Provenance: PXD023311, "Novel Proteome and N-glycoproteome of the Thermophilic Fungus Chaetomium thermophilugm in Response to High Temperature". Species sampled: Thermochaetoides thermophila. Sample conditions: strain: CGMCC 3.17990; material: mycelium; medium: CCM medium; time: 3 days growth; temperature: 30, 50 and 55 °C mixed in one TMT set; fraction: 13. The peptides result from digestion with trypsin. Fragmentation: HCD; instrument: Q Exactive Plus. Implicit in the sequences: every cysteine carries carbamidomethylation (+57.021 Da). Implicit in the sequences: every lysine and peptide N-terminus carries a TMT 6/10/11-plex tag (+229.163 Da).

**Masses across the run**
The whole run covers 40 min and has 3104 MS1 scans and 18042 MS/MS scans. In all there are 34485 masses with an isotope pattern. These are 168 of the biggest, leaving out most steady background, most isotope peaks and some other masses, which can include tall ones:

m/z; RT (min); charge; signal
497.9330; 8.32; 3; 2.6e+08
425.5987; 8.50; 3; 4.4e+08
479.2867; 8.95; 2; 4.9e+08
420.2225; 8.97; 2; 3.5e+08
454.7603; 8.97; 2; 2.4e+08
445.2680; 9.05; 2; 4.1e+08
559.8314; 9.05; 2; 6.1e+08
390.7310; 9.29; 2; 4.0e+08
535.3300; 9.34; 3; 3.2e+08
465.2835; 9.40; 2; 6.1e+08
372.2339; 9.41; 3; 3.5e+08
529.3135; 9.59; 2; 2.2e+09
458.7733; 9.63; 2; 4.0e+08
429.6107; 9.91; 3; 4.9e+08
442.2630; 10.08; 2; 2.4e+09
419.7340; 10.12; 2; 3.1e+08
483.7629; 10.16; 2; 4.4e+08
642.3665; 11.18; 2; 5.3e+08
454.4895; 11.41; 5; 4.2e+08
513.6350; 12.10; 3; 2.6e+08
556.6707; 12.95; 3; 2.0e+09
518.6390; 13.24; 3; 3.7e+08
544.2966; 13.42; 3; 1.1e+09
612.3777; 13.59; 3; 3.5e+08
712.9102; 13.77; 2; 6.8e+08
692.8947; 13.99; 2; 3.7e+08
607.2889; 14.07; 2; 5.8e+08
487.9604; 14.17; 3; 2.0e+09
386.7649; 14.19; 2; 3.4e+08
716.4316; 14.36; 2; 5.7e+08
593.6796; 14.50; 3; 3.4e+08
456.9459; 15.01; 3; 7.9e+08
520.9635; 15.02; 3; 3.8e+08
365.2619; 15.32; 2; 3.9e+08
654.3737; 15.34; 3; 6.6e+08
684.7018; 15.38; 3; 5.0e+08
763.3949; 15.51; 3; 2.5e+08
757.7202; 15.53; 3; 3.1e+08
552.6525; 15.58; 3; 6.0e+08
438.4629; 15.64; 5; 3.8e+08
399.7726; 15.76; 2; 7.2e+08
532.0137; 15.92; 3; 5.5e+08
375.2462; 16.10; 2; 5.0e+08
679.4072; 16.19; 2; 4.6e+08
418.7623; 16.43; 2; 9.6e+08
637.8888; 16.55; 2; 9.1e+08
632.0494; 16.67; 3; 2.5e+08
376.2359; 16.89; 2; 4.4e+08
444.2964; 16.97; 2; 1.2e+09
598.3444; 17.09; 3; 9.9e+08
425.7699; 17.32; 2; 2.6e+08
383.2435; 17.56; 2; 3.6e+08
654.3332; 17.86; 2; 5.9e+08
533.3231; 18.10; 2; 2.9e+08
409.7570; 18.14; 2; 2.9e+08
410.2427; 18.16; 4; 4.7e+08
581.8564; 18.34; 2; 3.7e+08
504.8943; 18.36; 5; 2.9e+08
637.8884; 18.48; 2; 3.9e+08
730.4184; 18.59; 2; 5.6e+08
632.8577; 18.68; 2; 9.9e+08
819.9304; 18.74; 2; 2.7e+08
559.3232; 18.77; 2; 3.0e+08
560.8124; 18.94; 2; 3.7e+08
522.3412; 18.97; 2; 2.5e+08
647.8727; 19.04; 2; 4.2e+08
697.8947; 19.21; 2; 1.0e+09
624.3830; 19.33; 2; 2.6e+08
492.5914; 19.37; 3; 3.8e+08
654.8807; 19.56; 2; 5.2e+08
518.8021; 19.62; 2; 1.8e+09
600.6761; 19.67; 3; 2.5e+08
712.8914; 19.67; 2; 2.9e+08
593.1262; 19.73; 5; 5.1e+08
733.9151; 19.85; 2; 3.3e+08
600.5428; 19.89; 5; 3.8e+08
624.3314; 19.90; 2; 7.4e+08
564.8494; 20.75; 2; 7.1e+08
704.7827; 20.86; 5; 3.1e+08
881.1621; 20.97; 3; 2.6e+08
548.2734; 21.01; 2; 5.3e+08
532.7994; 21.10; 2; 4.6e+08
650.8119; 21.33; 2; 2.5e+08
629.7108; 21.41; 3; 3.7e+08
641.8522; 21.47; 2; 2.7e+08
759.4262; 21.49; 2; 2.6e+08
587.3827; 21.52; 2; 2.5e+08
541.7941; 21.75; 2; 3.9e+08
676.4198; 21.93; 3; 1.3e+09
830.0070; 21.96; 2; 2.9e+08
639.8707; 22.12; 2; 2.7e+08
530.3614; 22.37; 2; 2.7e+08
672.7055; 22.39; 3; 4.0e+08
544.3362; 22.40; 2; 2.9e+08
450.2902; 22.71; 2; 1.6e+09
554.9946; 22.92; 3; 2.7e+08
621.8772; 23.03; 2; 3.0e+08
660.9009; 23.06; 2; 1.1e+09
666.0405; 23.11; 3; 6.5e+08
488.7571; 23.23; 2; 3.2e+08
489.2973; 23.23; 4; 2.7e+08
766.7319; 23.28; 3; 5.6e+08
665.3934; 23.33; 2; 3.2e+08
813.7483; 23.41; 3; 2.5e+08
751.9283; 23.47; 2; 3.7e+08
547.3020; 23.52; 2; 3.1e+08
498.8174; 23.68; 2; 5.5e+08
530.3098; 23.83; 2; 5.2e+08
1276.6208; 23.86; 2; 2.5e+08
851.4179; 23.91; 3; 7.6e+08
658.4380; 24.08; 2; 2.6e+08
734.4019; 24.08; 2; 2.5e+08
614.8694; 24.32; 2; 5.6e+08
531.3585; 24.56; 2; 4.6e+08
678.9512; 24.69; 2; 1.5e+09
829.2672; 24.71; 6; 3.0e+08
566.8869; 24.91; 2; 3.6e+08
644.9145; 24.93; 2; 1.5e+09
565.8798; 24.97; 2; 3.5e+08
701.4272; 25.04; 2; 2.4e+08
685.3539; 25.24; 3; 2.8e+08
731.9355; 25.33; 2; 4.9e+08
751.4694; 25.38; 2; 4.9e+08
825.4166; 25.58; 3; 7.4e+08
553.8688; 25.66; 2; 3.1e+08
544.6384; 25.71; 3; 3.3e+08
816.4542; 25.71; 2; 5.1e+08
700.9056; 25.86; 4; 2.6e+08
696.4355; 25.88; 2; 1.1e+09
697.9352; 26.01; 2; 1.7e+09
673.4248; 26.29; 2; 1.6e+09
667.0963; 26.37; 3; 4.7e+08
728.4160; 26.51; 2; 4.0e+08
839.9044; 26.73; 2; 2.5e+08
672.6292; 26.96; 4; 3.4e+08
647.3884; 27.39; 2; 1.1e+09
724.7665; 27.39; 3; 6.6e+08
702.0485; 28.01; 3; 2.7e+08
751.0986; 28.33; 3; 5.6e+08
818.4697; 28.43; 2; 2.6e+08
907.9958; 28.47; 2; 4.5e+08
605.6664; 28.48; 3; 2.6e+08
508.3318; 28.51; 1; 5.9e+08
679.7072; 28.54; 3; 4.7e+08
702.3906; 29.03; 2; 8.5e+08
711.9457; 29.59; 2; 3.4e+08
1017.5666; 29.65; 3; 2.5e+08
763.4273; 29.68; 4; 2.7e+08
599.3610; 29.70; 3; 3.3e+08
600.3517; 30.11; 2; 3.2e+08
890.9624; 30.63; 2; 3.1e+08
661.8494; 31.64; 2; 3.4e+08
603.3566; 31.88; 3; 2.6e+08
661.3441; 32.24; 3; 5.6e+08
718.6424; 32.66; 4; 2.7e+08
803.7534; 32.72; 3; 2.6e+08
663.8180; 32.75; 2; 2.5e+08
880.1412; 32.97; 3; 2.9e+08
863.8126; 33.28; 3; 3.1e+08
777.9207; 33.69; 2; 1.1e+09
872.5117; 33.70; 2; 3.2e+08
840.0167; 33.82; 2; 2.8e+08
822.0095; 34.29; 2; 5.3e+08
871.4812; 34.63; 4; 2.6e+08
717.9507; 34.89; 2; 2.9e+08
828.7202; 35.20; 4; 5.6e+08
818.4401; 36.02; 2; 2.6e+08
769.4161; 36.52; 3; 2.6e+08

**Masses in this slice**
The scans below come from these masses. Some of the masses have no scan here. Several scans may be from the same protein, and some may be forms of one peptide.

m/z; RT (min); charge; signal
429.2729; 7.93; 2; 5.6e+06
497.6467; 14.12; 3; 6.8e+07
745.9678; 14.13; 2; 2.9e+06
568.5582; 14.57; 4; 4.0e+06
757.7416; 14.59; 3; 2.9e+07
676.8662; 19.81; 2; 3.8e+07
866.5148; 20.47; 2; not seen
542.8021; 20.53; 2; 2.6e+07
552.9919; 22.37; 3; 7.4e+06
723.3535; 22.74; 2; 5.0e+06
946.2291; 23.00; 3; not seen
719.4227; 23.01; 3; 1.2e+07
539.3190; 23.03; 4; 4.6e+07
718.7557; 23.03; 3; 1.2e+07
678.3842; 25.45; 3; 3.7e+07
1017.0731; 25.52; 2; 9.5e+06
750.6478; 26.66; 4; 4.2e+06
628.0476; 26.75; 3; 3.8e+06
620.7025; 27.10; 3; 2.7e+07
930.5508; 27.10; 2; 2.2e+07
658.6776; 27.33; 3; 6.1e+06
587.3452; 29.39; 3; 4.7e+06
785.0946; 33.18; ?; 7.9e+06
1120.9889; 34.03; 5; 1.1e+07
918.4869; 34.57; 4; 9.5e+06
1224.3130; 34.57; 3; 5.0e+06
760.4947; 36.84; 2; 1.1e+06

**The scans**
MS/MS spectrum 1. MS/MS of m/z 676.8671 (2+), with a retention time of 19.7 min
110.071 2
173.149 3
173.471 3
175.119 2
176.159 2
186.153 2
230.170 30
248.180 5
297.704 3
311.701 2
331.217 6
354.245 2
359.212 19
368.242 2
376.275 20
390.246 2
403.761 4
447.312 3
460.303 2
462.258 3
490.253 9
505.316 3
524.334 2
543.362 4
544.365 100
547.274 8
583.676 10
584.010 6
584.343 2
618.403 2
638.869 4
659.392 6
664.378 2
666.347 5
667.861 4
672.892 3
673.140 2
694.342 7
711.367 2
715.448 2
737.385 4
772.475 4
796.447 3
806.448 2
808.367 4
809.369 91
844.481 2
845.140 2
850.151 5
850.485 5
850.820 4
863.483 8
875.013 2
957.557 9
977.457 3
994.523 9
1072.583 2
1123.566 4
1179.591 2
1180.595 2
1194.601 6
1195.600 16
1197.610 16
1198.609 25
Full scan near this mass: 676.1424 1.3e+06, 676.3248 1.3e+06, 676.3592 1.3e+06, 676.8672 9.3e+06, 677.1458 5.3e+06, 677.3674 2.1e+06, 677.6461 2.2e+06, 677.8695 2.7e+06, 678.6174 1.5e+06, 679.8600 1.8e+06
Ions assigned:
376.275 → y1
447.312 → y2
544.365 → y3
659.392 → y4
863.483 → y6
994.523 → y7
359.212 → b1
490.253 → b2
547.274 → b3
694.342 → b4
809.369 → b5
977.457 → b7
331.217 → a1
462.258 → a2
666.347 → a4
667.861 → parent-H2O++
230.170 → whole tag
Assignment: EMGFDPAK (0.99)
Protein: C2H2-type domain-containing protein (CTHT_0063690, G0SEG7, Chaetomium thermophilum)

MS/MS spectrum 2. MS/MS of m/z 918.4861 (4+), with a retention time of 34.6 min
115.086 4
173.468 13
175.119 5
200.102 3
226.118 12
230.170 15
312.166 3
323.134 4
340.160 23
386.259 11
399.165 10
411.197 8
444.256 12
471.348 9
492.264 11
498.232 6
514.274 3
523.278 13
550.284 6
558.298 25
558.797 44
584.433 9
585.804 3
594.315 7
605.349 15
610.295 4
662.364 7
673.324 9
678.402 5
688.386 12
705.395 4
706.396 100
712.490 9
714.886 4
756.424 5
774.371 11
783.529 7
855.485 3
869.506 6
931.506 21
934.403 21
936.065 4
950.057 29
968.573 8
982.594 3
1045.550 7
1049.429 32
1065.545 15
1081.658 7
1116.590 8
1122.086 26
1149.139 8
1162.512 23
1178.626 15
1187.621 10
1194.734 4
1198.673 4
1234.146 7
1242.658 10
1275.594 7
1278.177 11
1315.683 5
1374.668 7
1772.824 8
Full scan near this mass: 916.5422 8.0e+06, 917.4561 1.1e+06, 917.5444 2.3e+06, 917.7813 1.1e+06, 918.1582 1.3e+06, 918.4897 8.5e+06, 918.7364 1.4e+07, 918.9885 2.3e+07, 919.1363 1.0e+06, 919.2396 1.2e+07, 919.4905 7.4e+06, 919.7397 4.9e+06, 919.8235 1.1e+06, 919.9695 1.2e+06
Ions assigned:
175.119 → y1
444.256 → y4
558.298 → y5
673.324 → y6
774.371 → y7
934.403 → y8
1049.429 → y9
1162.512 → y10
1275.594 → y11
1374.668 → y12
1772.824 → y15
1065.545 → y16++
1122.086 → y17++
1178.626 → y18++
1242.658 → y19++
1278.177 → y20++
492.264 → b2
605.349 → b3
706.396 → b4
931.506 → b6
1045.550 → b7
1116.590 → b8
1187.621 → b9
1315.683 → b10
950.057 → b13++
1149.139 → b16++
1198.673 → b17++
1234.146 → y19-NH3++
688.386 → b4-H2O
678.402 → a4
200.102 → int AQ
226.118 → int PQ
340.160 → int PQN
399.165 → int PWD
411.197 → int PQNA
471.348 → int IK
498.232 → int PWDV
584.433 → int IIK
610.295 → int PQNAAQ
712.490 → int QIIK
756.424 → int KPWD
230.170 → whole tag
Assignment: FDLTPQNAAQIIKPWDVILDCTDNPATR (0.99)
Protein: Adenylyltransferase and sulfurtransferase uba4 (uba4, G0SC54, Chaetomium thermophilum)

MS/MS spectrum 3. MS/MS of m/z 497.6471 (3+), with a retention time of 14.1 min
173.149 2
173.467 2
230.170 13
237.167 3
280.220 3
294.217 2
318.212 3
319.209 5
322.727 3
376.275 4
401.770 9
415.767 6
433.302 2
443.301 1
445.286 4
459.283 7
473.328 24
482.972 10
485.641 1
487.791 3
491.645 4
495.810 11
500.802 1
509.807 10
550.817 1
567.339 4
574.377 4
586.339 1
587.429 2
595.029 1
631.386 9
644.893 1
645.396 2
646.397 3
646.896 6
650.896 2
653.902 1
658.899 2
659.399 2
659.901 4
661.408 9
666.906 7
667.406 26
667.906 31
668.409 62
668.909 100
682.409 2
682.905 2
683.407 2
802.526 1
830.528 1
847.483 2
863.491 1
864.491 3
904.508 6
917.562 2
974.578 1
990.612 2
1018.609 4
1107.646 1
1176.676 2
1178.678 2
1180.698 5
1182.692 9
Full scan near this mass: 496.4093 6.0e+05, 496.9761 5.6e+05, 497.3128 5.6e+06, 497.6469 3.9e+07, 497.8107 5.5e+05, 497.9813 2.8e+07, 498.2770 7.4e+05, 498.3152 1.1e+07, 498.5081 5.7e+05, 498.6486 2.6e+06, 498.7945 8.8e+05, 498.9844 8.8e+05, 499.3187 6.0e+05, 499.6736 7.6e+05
Ions assigned:
376.275 → y1
473.328 → y2
237.167 → y2++
574.377 → y3
661.408 → y4
847.483 → y5
904.508 → y6
587.429 → b1
294.217 → b1++
322.727 → b2++
830.528 → b3
415.767 → b3++
917.562 → b4
459.283 → b4++
1018.609 → b5
509.807 → b5++
500.802 → b5-H2O++
802.526 → a3
990.612 → a5
491.645 → parent-H2O+++
230.170 → whole tag
Assignment: KGWSTPK (0.99)
Protein: Uncharacterized protein (CTHT_0020030, G0S382, Chaetomium thermophilum)

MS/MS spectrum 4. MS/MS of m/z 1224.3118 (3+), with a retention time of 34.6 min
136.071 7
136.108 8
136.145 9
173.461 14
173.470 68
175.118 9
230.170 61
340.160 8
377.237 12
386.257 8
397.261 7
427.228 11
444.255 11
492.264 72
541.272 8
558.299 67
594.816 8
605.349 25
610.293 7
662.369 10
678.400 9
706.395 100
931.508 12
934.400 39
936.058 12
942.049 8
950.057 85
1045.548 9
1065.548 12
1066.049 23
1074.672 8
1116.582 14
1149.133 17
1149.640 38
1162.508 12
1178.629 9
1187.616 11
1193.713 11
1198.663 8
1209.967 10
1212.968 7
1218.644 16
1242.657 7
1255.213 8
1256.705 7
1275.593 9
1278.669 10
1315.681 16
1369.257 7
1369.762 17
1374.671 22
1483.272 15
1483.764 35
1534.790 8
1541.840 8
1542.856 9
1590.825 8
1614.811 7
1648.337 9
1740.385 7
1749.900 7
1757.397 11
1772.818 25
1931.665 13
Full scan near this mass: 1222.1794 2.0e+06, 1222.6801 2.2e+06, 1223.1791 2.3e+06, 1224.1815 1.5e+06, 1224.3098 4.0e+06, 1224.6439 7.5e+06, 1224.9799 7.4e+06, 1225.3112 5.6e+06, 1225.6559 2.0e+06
The same neutral mass as scan 2, in a different charge state and at about the same time. The peaks in common include that scan's y8, y10, y11, y12, y15, y16++, y18++ and y19++.
Ions assigned:
175.118 → y1
444.255 → y4
558.299 → y5
934.400 → y8
1162.508 → y10
1275.593 → y11
1374.671 → y12
1772.818 → y15
1065.548 → y16++
1178.629 → y18++
1242.657 → y19++
1483.272 → y24++
377.237 → b1
492.264 → b2
605.349 → b3
706.395 → b4
931.508 → b6
1045.548 → b7
1116.582 → b8
1187.616 → b9
1315.681 → b10
1541.840 → b12
950.057 → b13++
1149.133 → b16++
1198.663 → b17++
1255.213 → b18++
1369.257 → b20++
427.228 → y4-NH3
541.272 → y5-NH3
1740.385 → b27-NH3++
678.400 → a4
1218.644 → parent-NH3+++
340.160 → int PQN
610.293 → int PQNAAQ
230.170 → whole tag
1066.049 → y16++ M+1
1149.640 → b16++ M+1
1369.762 → b20++ M+1
1483.764 → y24++ M+1
1542.856 → b12 M+1
Assignment: FDLTPQNAAQIIKPWDVILDCTDNPATR (0.99)
Protein: Adenylyltransferase and sulfurtransferase uba4 (uba4, G0SC54, Chaetomium thermophilum)

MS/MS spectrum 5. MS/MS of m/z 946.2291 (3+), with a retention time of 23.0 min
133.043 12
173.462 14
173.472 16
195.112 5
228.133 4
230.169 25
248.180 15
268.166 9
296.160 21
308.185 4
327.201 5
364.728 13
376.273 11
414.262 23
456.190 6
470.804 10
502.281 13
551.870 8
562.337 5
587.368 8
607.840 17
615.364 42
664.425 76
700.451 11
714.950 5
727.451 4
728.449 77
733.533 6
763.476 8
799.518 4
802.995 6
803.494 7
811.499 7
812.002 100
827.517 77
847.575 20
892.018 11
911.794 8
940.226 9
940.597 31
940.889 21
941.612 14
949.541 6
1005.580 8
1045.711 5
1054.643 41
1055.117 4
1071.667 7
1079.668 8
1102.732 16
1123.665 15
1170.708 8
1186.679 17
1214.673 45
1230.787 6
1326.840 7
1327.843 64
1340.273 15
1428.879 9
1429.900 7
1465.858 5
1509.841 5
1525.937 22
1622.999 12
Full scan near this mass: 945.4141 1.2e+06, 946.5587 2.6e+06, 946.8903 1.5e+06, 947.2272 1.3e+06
Ions assigned:
376.273 → y1
733.533 → y2
847.575 → y3
1045.711 → y5
1102.732 → y6
551.870 → y6++
1230.787 → y7
1327.843 → y8
664.425 → y8++
1428.879 → y9
714.950 → y9++
1525.937 → y10
763.476 → y10++
1622.999 → y11
812.002 → y11++
892.018 → y12++
1005.580 → y14++
1055.117 → y15++
502.281 → b3
615.364 → b4
728.449 → b5
827.517 → b6
940.597 → b7
1054.643 → b8
1214.673 → b9
802.995 → y11-H2O++
803.494 → y11-NH3++
587.368 → a4
700.451 → a5
799.518 → a6
1186.679 → a9
940.226 → parent-H2O+++
195.112 → int PP
228.133 → int LN
296.160 → int PPT
327.201 → int VLN
456.190 → int CPPT
133.043 → C(cam) immonium
230.169 → whole tag
Assignment: SGQLIVLNCPPTPQGVVNKK (0.99)
Protein: Adenylyltransferase and sulfurtransferase uba4 (uba4, G0SC54, Chaetomium thermophilum)

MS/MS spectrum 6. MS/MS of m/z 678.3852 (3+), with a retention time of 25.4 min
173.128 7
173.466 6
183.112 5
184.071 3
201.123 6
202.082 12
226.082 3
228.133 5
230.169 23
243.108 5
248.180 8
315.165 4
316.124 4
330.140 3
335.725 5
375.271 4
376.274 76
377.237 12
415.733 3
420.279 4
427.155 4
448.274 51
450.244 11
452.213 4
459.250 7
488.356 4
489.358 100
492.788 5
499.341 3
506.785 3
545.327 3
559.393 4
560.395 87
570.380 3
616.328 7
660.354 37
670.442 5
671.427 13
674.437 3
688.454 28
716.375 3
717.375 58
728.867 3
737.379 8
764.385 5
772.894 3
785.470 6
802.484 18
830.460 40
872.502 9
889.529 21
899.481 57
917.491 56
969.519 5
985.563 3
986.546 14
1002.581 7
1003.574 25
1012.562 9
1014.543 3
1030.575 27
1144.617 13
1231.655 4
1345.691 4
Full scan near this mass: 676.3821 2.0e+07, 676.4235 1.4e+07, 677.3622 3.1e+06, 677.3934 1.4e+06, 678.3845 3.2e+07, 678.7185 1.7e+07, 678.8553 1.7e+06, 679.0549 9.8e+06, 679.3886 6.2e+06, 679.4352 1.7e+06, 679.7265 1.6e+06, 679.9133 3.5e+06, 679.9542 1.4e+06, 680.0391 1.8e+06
Ions assigned:
376.274 → y1
489.358 → y2
560.395 → y3
688.454 → y4
889.529 → y6
1003.574 → y7
377.237 → b1
448.274 → b2
545.327 → b3
660.354 → b4
717.375 → b5
830.460 → b6
917.491 → b7
1030.575 → b8
1144.617 → b9
1231.655 → b10
1345.691 → b11
670.442 → y4-H2O
671.427 → y4-NH3
785.470 → y5-NH3
872.502 → y6-NH3
985.563 → y7-H2O
986.546 → y7-NH3
899.481 → b7-H2O
1012.562 → b8-H2O
420.279 → a2
1002.581 → a8
173.128 → int LS-CO
183.112 → int LS-H2O
184.071 → int NS-H2O
201.123 → int LS
202.082 → int NS
228.133 → int IN
243.108 → int NQ
315.165 → int SIN
316.124 → int NSN
330.140 → int SNQ
230.169 → whole tag
Assignment: FAPN(deam)GLSINSNQALK (0.99)
Protein: Uncharacterized protein (CTHT_0020030, G0S382, Chaetomium thermophilum)

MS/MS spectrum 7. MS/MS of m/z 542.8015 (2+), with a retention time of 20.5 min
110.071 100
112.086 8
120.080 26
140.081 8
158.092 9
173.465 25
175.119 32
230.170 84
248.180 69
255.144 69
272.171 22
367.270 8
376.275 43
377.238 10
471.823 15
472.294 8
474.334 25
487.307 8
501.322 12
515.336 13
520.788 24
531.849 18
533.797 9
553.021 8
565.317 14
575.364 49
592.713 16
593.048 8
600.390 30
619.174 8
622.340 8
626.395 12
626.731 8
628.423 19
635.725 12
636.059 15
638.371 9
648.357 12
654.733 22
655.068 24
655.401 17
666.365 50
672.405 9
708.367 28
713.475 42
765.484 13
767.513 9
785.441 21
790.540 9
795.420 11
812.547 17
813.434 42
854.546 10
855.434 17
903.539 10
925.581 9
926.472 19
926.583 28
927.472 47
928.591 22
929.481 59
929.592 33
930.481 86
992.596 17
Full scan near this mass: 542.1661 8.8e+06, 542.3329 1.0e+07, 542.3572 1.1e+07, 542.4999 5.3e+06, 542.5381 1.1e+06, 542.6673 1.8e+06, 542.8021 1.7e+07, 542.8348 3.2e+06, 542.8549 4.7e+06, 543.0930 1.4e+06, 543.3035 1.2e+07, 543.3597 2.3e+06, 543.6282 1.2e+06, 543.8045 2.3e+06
Ions assigned:
175.119 → y1
272.171 → y2
708.367 → y6
377.238 → b1
565.317 → b3
666.365 → b4
813.434 → b5
158.092 → y1-NH3
255.144 → y2-NH3
648.357 → b4-H2O
795.420 → b5-H2O
638.371 → a4
785.441 → a5
533.797 → parent-H2O++
112.086 → R-NH3 immonium
120.080 → F immonium
230.170 → whole tag
Assignment: FSTTFPR (0.99)
Protein: C2H2-type domain-containing protein (CTHT_0063690, G0SEG7, Chaetomium thermophilum)
Apparently also in the isolation window: SAIVLVPR/2 at m/z 542.36, with b3 501.322, b4 600.390, b5 713.475, y7 767.513, b6 812.547

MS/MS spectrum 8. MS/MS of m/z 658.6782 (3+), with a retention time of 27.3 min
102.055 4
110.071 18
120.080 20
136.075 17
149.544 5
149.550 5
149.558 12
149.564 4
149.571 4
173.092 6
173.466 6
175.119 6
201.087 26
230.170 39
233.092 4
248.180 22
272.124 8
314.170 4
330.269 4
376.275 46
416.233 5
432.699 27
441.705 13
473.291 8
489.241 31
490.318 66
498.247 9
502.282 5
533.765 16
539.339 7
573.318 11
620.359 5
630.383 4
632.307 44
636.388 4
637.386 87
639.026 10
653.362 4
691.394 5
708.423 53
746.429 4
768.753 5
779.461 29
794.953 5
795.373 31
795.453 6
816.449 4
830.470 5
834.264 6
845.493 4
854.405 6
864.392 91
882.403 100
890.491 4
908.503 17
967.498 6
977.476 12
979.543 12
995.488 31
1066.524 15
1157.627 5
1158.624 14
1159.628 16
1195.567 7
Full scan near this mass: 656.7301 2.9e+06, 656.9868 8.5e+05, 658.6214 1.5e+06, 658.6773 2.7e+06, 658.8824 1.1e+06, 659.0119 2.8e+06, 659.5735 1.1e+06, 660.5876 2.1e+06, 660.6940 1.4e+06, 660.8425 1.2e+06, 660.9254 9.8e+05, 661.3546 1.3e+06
Ions assigned:
376.275 → y1
490.318 → y2
637.386 → y3
708.423 → y4
779.461 → y5
908.503 → y6
979.543 → y7
416.233 → b2
632.307 → b4
795.373 → b5
882.403 → b6
995.488 → b7
1066.524 → b8
1195.567 → b9
473.291 → y2-NH3
620.359 → y3-NH3
691.394 → y4-NH3
890.491 → y6-H2O
864.392 → b6-H2O
977.476 → b7-H2O
854.405 → a6
967.498 → a7
173.092 → int AE-CO
201.087 → int AE
272.124 → int AEA
314.170 → int IAE
102.055 → E immonium
120.080 → F immonium
136.075 → Y immonium
230.170 → whole tag
Assignment: ADTDYSIAEAAFNK (0.99)
Protein: Maltose/maltodextrin-binding periplasmic protein (malE, P0AEX9, Escherichia coli)

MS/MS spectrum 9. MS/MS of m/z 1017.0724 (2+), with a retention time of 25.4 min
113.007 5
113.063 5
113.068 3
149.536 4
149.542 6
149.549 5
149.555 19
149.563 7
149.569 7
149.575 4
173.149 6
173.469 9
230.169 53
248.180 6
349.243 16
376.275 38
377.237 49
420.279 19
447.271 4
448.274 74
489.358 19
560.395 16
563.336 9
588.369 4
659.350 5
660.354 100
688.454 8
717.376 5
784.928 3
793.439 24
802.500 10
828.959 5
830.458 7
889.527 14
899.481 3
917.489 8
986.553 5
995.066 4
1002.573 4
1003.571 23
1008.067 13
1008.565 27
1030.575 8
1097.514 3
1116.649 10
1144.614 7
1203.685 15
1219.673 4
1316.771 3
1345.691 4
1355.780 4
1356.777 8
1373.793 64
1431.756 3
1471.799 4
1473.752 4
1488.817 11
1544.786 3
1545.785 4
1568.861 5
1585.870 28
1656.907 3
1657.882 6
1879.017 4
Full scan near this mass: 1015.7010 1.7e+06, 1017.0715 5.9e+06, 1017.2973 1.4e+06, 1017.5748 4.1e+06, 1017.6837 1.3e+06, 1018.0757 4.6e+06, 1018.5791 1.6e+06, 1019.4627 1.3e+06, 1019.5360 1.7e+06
Same neutral mass as scan 6, in a different charge state and at about the same time. The peaks in common include scan 6's b9, b11, y1, y2, y3, y4, y6 and y7.
Ions assigned:
376.275 → y1
489.358 → y2
560.395 → y3
688.454 → y4
802.500 → y5
889.527 → y6
1003.571 → y7
1116.649 → y8
1203.685 → y9
1316.771 → y10
1373.793 → y11
1488.817 → y12
1585.870 → y13
793.439 → y13++
1656.907 → y14
828.959 → y14++
377.237 → b1
448.274 → b2
660.354 → b4
717.376 → b5
830.458 → b6
917.489 → b7
1030.575 → b8
1144.614 → b9
1345.691 → b11
1473.752 → b12
1544.786 → b13
1657.882 → b14
986.553 → y7-NH3
1355.780 → y11-H2O
1356.777 → y11-NH3
1471.799 → y12-NH3
784.928 → y13-NH3++
899.481 → b7-H2O
349.243 → a1
420.279 → a2
1002.573 → a8
1008.067 → parent-H2O++
1008.565 → parent-NH3++
230.169 → whole tag
1545.785 → b13 M+1
Assignment: FAPN(deam)GLSINSNQALK (0.99)
Protein: Uncharacterized protein (CTHT_0020030, G0S382, Chaetomium thermophilum)

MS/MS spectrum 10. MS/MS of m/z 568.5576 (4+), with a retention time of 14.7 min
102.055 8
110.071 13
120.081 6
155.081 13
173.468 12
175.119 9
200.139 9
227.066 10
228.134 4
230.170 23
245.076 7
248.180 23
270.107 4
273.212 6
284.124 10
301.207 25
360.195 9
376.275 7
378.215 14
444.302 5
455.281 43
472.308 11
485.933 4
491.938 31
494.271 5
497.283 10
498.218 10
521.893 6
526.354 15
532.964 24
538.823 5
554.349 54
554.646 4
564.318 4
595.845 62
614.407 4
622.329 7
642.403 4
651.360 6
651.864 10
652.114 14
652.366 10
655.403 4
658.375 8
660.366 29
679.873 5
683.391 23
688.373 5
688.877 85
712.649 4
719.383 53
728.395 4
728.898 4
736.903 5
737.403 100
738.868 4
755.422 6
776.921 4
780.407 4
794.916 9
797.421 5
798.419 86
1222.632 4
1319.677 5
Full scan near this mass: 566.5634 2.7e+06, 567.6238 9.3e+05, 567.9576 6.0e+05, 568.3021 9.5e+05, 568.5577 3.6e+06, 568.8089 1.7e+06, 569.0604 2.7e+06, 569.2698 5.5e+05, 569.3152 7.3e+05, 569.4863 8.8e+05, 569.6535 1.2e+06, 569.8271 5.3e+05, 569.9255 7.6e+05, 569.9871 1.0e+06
Ions assigned:
175.119 → y1
494.271 → y4
622.329 → y6
719.383 → y7
360.195 → y7++
538.823 → y8++
595.845 → y10++
660.366 → y11++
688.877 → y12++
737.403 → y13++
491.938 → y13+++
794.916 → y14++
301.207 → b1
455.281 → b3
554.349 → b4
683.391 → b5
798.419 → b6
776.921 → b12++
651.360 → y11-H2O++
679.873 → y12-H2O++
728.395 → y13-H2O++
780.407 → b6-H2O
273.212 → a1
526.354 → a4
155.081 → int PG
227.066 → int ED-H2O
228.134 → int GAV
245.076 → int ED
270.107 → int DPG
284.124 → int PGE
472.308 → int GGK
498.218 → int PGVED
755.422 → int PGEGGK
102.055 → E immonium
230.170 → whole tag
728.898 → y13-H2O++ M+1
Assignment: APGVEDPGEGGKPGAVYGR (0.99)
Protein: Uncharacterized protein (CTHT_0020030, G0S382, Chaetomium thermophilum)

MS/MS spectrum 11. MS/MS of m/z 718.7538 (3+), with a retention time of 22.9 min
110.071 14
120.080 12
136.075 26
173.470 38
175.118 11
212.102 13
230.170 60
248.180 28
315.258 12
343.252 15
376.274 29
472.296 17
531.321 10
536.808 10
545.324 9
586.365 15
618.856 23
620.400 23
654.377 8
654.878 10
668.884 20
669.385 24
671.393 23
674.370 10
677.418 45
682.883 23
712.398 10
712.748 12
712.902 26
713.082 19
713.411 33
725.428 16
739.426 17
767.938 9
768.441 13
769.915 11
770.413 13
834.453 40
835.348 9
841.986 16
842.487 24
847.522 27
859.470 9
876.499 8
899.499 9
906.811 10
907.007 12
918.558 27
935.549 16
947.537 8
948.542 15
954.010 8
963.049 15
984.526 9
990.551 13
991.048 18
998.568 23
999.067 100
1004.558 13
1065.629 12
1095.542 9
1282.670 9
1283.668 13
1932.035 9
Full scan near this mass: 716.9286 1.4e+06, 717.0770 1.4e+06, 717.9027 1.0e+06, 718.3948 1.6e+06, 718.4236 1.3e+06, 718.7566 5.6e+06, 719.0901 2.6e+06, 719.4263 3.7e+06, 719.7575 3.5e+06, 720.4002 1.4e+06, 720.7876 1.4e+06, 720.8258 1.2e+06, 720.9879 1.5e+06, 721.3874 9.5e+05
Ions assigned:
376.274 → y1
620.400 → y3
677.418 → y4
847.522 → y6
918.558 → y7
1065.629 → y8
841.986 → y13++
343.252 → b1
472.296 → b2
545.324 → b7++
618.856 → b8++
654.377 → b9++
682.883 → b10++
739.426 → b11++
767.938 → b12++
935.549 → b6-NH3
536.808 → b7-NH3++
674.370 → b10-NH3++
315.258 → a1
712.748 → parent-H2O+++
713.082 → parent-NH3+++
110.071 → H immonium
120.080 → F immonium
230.170 → whole tag
654.878 → b9++ M+1
713.411 → parent-NH3+++ M+1
768.441 → b12++ M+1
842.487 → y13++ M+1
Assignment: LEVRPQHFAGLGPFK (0.99)
Protein: C2H2-type domain-containing protein (CTHT_0063690, G0SEG7, Chaetomium thermophilum)

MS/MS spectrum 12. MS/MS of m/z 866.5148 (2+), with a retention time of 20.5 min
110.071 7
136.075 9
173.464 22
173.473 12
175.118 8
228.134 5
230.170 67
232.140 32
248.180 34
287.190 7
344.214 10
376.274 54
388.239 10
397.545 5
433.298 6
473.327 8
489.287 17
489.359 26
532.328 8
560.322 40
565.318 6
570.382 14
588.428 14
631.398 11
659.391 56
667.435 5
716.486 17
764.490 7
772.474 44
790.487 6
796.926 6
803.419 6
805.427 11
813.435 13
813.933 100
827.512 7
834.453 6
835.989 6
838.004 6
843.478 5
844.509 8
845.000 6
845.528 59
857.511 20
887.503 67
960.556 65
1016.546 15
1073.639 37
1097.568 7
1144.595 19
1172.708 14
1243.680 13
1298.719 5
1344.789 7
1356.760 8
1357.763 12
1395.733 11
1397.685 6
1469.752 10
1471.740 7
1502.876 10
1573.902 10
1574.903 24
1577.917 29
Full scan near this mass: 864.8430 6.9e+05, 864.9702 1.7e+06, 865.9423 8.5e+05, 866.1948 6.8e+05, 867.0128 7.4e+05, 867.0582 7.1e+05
Ions assigned:
376.274 → y1
489.359 → y2
588.428 → y3
716.486 → y4
845.528 → y5
960.556 → y6
1073.639 → y7
1172.708 → y8
1344.789 → y10
287.190 → b1
388.239 → b2
489.287 → b3
560.322 → b4
659.391 → b5
772.474 → b6
887.503 → b7
1016.546 → b8
1144.595 → b9
1243.680 → b10
1356.760 → b11
827.512 → y5-H2O
532.328 → a4
631.398 → a5
857.511 → parent-H2O++
228.134 → int QV
230.170 → whole tag
1357.763 → b11 M+1
Assignment: GTTAVLN(deam)EQVIK (0.99)
Protein: proteasome endopeptidase complex (CTHT_0054640, G0SBS7, Chaetomium thermophilum)

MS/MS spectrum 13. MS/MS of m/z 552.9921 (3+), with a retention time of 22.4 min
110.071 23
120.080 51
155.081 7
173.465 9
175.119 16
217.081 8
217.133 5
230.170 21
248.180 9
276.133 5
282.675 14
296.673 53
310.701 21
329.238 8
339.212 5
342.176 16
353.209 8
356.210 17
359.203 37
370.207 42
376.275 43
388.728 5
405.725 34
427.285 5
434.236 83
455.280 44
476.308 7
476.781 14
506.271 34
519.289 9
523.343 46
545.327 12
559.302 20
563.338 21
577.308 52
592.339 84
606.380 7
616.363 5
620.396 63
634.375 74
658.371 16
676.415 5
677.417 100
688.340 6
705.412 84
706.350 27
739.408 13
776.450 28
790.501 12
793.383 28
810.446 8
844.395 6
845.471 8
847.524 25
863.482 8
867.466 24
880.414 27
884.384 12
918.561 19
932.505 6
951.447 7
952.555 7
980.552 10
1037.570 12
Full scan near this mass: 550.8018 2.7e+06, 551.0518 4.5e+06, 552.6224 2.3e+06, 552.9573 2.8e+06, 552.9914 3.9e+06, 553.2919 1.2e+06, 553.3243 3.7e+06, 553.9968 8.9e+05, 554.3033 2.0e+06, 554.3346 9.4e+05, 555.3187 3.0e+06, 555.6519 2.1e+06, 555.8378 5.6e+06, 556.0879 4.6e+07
Compared with scan 11, this peptide measures about 497.29 Da lighter. Recurring here: scan 11's y1, y3, y4, y6 and y7. Shifted by that mass, divided by the ion's charge: that scan's b7++ to 296.673 (b3++ here), b8++ to 370.207 (b4++ here), b9++ to 405.725 (b5++ here), b10++ to 434.236 (b6++ here), b12++ to 519.289 (b8++ here).
Ions assigned:
376.275 → y1
523.343 → y2
620.396 → y3
310.701 → y3++
677.417 → y4
339.212 → y4++
790.501 → y5
847.524 → y6
918.561 → y7
455.280 → b2
592.339 → b3
296.673 → b3++
739.408 → b4
370.207 → b4++
810.446 → b5
405.725 → b5++
867.466 → b6
434.236 → b6++
980.552 → b7
1037.570 → b8
519.289 → b8++
559.302 → b9-NH3++
427.285 → a2
952.555 → a7
155.081 → int GP
276.133 → int FAG
110.071 → H immonium
120.080 → F immonium
230.170 → whole tag
Assignment: PQHFAGLGPFK (0.99)
Protein: C2H2-type domain-containing protein (CTHT_0063690, G0SEG7, Chaetomium thermophilum)

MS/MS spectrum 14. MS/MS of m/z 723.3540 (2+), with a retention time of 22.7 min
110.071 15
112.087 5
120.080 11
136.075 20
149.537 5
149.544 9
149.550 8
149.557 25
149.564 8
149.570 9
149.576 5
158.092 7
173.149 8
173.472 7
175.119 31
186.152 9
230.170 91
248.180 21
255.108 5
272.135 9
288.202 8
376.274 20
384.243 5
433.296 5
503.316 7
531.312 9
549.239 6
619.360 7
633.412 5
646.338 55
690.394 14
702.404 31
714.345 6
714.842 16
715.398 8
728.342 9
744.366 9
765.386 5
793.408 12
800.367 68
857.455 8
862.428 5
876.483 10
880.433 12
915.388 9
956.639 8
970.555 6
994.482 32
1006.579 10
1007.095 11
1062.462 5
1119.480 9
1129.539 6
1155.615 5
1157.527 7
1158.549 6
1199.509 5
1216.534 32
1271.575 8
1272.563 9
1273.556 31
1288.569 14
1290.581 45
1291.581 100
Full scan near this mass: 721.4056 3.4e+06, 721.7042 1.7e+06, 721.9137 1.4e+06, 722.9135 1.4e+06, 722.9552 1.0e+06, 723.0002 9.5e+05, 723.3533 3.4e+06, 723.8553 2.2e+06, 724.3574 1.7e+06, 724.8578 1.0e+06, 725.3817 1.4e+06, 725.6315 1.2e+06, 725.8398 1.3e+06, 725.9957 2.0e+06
Ions assigned:
175.119 → y1
800.367 → y6
915.388 → y7
1062.462 → y8
1119.480 → y9
384.243 → b2
531.312 → b3
646.338 → b4
793.408 → b5
880.433 → b6
994.482 → b7
1271.575 → b9
158.092 → y1-NH3
272.135 → y2-NH3
549.239 → y4-NH3
862.428 → b6-H2O
503.316 → a3
714.345 → parent-H2O++
714.842 → parent-NH3++
112.087 → R-NH3 immonium
120.080 → F immonium
136.075 → Y immonium
230.170 → whole tag
Assignment: PGFDFSNYNR (0.99)
Protein: proteasome endopeptidase complex (CTHT_0054640, G0SBS7, Chaetomium thermophilum)

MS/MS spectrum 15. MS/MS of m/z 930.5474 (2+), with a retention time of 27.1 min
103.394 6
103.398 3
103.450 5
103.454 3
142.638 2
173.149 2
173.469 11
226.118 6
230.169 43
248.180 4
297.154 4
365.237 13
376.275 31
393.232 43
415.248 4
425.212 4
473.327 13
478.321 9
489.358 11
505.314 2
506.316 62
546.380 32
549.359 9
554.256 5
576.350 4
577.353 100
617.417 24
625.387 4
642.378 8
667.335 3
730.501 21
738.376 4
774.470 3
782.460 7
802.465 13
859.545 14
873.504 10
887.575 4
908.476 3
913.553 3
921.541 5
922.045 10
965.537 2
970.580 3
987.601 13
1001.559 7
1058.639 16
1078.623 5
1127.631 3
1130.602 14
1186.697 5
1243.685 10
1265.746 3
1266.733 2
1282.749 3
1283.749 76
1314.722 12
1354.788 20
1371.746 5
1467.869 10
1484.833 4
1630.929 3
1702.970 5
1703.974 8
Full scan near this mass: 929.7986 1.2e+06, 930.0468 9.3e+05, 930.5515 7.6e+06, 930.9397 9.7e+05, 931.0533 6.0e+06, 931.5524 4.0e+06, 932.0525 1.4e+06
Ions assigned:
376.275 → y1
489.358 → y2
546.380 → y3
617.417 → y4
730.501 → y5
859.545 → y6
987.601 → y7
1058.639 → y8
1186.697 → y9
1283.749 → y10
642.378 → y10++
1354.788 → y11
1467.869 → y12
393.232 → b1
506.316 → b2
577.353 → b3
802.465 → b5
873.504 → b6
1001.559 → b7
1130.602 → b8
1243.685 → b9
1314.722 → b10
1371.746 → b11
1484.833 → b12
970.580 → y7-NH3
1265.746 → y10-H2O
1266.733 → y10-NH3
365.237 → a1
478.321 → a2
549.359 → a3
774.470 → a5
921.541 → parent-H2O++
922.045 → parent-NH3++
226.118 → int PQ
297.154 → int APQ
425.212 → int PQAQ
554.256 → int PQAQE
667.335 → int PQAQEL
230.169 → whole tag
Assignment: YLAPQAQELAGLK (0.99)
Protein: Lon protease homolog, mitochondrial (PIM1, G0S8D7, Chaetomium thermophilum)

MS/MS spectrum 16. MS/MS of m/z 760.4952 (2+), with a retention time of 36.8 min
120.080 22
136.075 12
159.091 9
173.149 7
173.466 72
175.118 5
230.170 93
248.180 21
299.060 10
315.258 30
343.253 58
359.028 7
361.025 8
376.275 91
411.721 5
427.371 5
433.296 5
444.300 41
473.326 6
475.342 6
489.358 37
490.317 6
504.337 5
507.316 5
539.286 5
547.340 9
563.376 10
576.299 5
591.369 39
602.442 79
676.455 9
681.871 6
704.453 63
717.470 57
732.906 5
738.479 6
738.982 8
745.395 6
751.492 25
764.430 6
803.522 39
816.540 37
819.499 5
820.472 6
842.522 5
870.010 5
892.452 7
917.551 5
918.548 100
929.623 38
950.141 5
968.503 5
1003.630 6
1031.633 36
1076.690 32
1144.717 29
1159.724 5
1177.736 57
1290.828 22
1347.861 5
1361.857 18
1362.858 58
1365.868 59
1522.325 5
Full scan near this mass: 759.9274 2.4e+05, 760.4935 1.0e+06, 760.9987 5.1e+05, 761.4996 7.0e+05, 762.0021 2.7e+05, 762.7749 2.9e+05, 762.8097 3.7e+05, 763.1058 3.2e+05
Ions assigned:
376.275 → y1
489.358 → y2
602.442 → y3
717.470 → y4
816.540 → y5
929.623 → y6
1076.690 → y7
1177.736 → y8
343.253 → b1
444.300 → b2
591.369 → b3
704.453 → b4
803.522 → b5
918.548 → b6
1031.633 → b7
1144.717 → b8
1159.724 → y8-H2O
315.258 → a1
563.376 → a3
676.455 → a4
751.492 → parent-H2O++
120.080 → F immonium
230.170 → whole tag
Assignment: LTFLVDLIK (0.99)
Protein: Maltose/maltodextrin-binding periplasmic protein (malE, P0AEX9, Escherichia coli)

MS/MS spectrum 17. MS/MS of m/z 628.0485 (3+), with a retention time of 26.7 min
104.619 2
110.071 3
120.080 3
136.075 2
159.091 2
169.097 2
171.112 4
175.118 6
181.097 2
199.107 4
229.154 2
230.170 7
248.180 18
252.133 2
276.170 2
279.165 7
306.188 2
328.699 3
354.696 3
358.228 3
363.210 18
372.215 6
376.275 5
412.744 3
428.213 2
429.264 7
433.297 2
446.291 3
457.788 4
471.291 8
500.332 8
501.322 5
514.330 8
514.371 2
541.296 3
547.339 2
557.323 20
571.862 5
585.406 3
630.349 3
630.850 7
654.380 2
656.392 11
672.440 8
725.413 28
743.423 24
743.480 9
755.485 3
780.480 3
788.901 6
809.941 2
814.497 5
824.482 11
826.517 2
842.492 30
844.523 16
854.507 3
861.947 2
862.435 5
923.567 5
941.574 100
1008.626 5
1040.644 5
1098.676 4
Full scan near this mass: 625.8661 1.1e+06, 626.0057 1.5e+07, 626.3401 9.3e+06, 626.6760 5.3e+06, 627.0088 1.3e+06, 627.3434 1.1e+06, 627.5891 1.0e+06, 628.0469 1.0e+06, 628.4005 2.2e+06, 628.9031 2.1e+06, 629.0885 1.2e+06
Ions assigned:
175.118 → y1
514.371 → y4
585.406 → y5
672.440 → y6
743.480 → y7
844.523 → y8
471.291 → y9++
1040.644 → y10
358.228 → b1
429.264 → b2
557.323 → b3
656.392 → b4
743.423 → b5
842.492 → b6
826.517 → y8-H2O
725.413 → b5-H2O
824.482 → b6-H2O
814.497 → a6
941.574 → parent++
171.112 → int PT-CO
181.097 → int PT-H2O
199.107 → int PT
428.213 → int PTASA
541.296 → int PTASAL
230.170 → whole tag
Assignment: QAQVSVVPTASALIIR (0.99)
Protein: 60S ribosomal protein L12-like protein (CTHT_0066380, G0SGH8, Chaetomium thermophilum)

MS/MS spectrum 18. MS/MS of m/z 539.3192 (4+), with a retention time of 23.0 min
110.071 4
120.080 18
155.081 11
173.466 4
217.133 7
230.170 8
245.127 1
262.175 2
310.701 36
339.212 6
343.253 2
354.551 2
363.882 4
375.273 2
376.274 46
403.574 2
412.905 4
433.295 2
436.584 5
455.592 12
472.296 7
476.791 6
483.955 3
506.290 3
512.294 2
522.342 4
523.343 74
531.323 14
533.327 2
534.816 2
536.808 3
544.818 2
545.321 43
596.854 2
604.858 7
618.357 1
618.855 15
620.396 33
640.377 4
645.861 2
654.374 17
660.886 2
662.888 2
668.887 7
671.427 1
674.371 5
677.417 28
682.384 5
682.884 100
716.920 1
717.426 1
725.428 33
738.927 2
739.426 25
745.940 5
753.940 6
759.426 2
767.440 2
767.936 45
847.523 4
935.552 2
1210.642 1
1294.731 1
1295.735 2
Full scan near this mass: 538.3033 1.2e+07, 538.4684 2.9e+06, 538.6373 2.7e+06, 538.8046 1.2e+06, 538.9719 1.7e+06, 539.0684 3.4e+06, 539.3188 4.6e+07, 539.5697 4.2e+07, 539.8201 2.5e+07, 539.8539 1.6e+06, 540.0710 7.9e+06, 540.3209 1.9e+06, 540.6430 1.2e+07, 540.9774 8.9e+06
Same neutral mass as scan 11, in a different charge state and at about the same time. Recurring here: that scan's b9++, b10++, b11++, b12++, y1, y3, y4 and y6.
Ions assigned:
376.274 → y1
523.343 → y2
262.175 → y2++
620.396 → y3
310.701 → y3++
677.417 → y4
339.212 → y4++
847.523 → y6
343.253 → b1
472.296 → b2
476.791 → b6++
545.321 → b7++
363.882 → b7+++
618.855 → b8++
412.905 → b8+++
654.374 → b9++
436.584 → b9+++
682.884 → b10++
455.592 → b10+++
739.426 → b11++
767.936 → b12++
512.294 → b12+++
935.552 → b6-NH3
536.808 → b7-NH3++
645.861 → b9-NH3++
674.371 → b10-NH3++
759.426 → b12-NH3++
534.816 → parent-H2O++++
155.081 → int GP
217.133 → int PF-CO
245.127 → int PF
110.071 → H immonium
120.080 → F immonium
230.170 → whole tag
Assignment: LEVRPQHFAGLGPFK (0.99)
Protein: C2H2-type domain-containing protein (CTHT_0063690, G0SEG7, Chaetomium thermophilum)

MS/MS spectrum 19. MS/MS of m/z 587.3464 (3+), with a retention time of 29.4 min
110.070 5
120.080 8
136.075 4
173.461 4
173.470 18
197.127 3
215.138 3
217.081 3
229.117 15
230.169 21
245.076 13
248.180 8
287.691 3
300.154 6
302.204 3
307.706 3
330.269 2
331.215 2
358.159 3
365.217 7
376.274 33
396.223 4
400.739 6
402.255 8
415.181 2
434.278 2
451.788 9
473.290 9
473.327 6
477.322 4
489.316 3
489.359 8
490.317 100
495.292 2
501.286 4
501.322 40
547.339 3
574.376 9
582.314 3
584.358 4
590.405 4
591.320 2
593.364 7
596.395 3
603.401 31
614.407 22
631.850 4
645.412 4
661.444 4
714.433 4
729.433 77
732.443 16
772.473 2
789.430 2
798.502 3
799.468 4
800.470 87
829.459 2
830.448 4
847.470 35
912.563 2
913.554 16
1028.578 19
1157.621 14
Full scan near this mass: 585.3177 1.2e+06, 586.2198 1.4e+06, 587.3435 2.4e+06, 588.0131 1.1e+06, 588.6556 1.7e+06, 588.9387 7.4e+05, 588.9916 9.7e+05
Ions assigned:
376.274 → y1
490.317 → y2
603.401 → y3
302.204 → y3++
732.443 → y4
847.470 → y5
331.215 → b1
402.255 → b2
501.322 → b3
614.407 → b4
729.433 → b5
800.470 → b6
913.554 → b7
1028.578 → b8
1157.621 → b9
473.290 → y2-NH3
714.433 → y4-H2O
829.459 → y5-H2O
830.448 → y5-NH3
596.395 → b4-H2O
473.327 → a3
772.473 → a6
217.081 → int DE-CO
229.117 → int ID
245.076 → int DE
300.154 → int IDA
358.159 → int IDE
415.181 → int DAID
230.169 → whole tag
Assignment: TAVIDAIDEINK (0.99)
Protein: DH domain-containing protein (CTHT_0053690, G0SBI4, Chaetomium thermophilum)

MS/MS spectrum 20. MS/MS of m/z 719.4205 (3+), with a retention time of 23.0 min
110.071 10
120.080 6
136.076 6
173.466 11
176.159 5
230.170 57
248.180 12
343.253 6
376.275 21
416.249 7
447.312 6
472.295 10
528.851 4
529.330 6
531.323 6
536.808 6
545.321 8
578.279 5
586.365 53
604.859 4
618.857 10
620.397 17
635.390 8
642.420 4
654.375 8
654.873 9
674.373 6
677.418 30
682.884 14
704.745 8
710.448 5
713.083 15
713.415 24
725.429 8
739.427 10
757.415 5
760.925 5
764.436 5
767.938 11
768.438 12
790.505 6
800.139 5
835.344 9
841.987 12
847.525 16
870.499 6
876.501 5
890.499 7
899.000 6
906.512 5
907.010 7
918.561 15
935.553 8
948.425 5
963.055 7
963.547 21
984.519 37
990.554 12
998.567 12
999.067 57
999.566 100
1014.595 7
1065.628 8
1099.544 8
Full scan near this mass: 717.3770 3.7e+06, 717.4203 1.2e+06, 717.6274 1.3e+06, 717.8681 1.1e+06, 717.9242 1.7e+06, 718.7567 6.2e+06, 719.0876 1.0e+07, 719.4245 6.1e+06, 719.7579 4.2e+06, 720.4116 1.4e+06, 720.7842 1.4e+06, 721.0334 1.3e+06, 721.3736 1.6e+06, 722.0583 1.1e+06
Ions assigned:
376.275 → y1
620.397 → y3
677.418 → y4
790.505 → y5
847.525 → y6
918.561 → y7
1065.628 → y8
841.987 → y13++
906.512 → y14++
343.253 → b1
472.295 → b2
545.321 → b7++
618.857 → b8++
654.375 → b9++
682.884 → b10++
739.427 → b11++
767.938 → b12++
935.553 → b6-NH3
536.808 → b7-NH3++
674.373 → b10-NH3++
713.083 → parent-NH3+++
110.071 → H immonium
120.080 → F immonium
230.170 → whole tag
654.873 → b9++ M+1
713.415 → parent-NH3+++ M+1
768.438 → b12++ M+1
907.010 → y14++ M+1
Assignment: LEVRPQHFAGLGPFK selected as M+2 (0.90)
Protein: C2H2-type domain-containing protein (CTHT_0063690, G0SEG7, Chaetomium thermophilum)

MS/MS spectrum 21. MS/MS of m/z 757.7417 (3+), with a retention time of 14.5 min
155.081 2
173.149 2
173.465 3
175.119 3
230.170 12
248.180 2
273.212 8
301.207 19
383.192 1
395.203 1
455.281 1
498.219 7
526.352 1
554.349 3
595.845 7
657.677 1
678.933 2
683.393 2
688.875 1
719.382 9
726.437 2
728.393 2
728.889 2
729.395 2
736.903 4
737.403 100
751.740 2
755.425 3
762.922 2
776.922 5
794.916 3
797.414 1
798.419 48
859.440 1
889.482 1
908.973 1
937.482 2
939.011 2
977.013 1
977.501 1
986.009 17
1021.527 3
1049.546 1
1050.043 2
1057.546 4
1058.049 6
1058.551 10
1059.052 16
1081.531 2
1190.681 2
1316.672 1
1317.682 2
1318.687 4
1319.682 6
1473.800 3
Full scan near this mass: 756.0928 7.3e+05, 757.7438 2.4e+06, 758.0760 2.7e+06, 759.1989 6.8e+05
The same neutral mass as scan 10, in a different charge state and at about the same time. Recurring here: that scan's b6, b12++, y1, y7, y10++, y12++, y13++ and y14++.
Ions assigned:
175.119 → y1
395.203 → y3
719.382 → y7
1190.681 → y10
595.845 → y10++
688.875 → y12++
1473.800 → y13
737.403 → y13++
794.916 → y14++
859.440 → y15++
908.973 → y16++
937.482 → y17++
986.009 → y18++
657.677 → y18+++
301.207 → b1
455.281 → b3
554.349 → b4
683.393 → b5
798.419 → b6
1081.531 → b9
776.922 → b12++
889.482 → b15++
939.011 → b16++
728.393 → y13-H2O++
728.889 → y13-NH3++
977.013 → y18-H2O++
977.501 → y18-NH3++
273.212 → a1
526.352 → a4
751.740 → parent-H2O+++
155.081 → int PG
383.192 → int PGVE
498.219 → int PGVED
755.425 → int PGEGGK
230.170 → whole tag
729.395 → y13-NH3++ M+1
Assignment: APGVEDPGEGGKPGAVYGR (0.99)
Protein: Uncharacterized protein (CTHT_0020030, G0S382, Chaetomium thermophilum)

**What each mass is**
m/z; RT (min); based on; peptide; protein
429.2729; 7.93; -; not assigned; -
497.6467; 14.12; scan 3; KGWSTPK; Uncharacterized protein (G0S382)
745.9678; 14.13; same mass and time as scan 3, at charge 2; KGWSTPK; Uncharacterized protein (G0S382)
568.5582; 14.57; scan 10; APGVEDPGEGGKPGAVYGR; Uncharacterized protein (G0S382)
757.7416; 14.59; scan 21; APGVEDPGEGGKPGAVYGR; Uncharacterized protein (G0S382)
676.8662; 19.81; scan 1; EMGFDPAK; C2H2-type domain-containing protein (G0SEG7)
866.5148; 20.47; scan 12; GTTAVLN(deam)EQVIK; proteasome endopeptidase complex (G0SBS7)
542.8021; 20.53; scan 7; FSTTFPR; C2H2-type domain-containing protein (G0SEG7)
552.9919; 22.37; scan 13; PQHFAGLGPFK; C2H2-type domain-containing protein (G0SEG7)
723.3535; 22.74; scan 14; PGFDFSNYNR; proteasome endopeptidase complex (G0SBS7)
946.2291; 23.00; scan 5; SGQLIVLNCPPTPQGVVNKK; uba4
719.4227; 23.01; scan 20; LEVRPQHFAGLGPFK selected as M+2; C2H2-type domain-containing protein (G0SEG7)
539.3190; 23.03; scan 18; LEVRPQHFAGLGPFK; C2H2-type domain-containing protein (G0SEG7)
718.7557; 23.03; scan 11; LEVRPQHFAGLGPFK; C2H2-type domain-containing protein (G0SEG7)
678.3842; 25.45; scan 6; FAPN(deam)GLSINSNQALK; Uncharacterized protein (G0S382)
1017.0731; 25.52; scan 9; FAPN(deam)GLSINSNQALK; Uncharacterized protein (G0S382)
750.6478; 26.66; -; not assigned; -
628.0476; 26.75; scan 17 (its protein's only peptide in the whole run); QAQVSVVPTASALIIR; 60S ribosomal protein L12-like protein (G0SGH8) (rests on one peptide)
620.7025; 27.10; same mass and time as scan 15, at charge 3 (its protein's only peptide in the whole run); YLAPQAQELAGLK; PIM1 (rests on one peptide)
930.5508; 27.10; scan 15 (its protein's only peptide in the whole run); YLAPQAQELAGLK; PIM1 (rests on one peptide)
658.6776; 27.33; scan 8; ADTDYSIAEAAFNK; malE
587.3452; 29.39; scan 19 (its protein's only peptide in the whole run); TAVIDAIDEINK; DH domain-containing protein (G0SBI4) (rests on one peptide)
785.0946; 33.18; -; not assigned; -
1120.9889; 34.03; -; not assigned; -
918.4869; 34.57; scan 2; FDLTPQNAAQIIKPWDVILDCTDNPATR; uba4
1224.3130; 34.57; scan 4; FDLTPQNAAQIIKPWDVILDCTDNPATR; uba4
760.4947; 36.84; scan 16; LTFLVDLIK; malE

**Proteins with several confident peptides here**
- Scans 1, 7, 11, 13, 18 and 20: 4 peptides of C2H2-type domain-containing protein (CTHT_0063690, G0SEG7, Chaetomium thermophilum). These scans cover residues 11-18, 285-291 and 457-471 of its 545 residues.
- Scans 2, 4 and 5: 2 peptides of Adenylyltransferase and sulfurtransferase uba4 (uba4, G0SC54, Chaetomium thermophilum). These scans cover residues 112-139 and 162-181 of its 444 residues.
- Scans 3, 6, 9, 10 and 21: 3 peptides of Uncharacterized protein (CTHT_0020030, G0S382, Chaetomium thermophilum). These scans cover residues 78-92, 171-177 and 483-501 of its 531 residues.
- Scans 8 and 16: 2 peptides of Maltose/maltodextrin-binding periplasmic protein (malE, P0AEX9, Escherichia coli). These scans cover residues 218-226 and 232-245 of its 396 residues.
- Scans 12 and 14: 2 peptides of proteasome endopeptidase complex (CTHT_0054640, G0SBS7, Chaetomium thermophilum). These scans cover residues 2-11 and 236-247 of its 272 residues.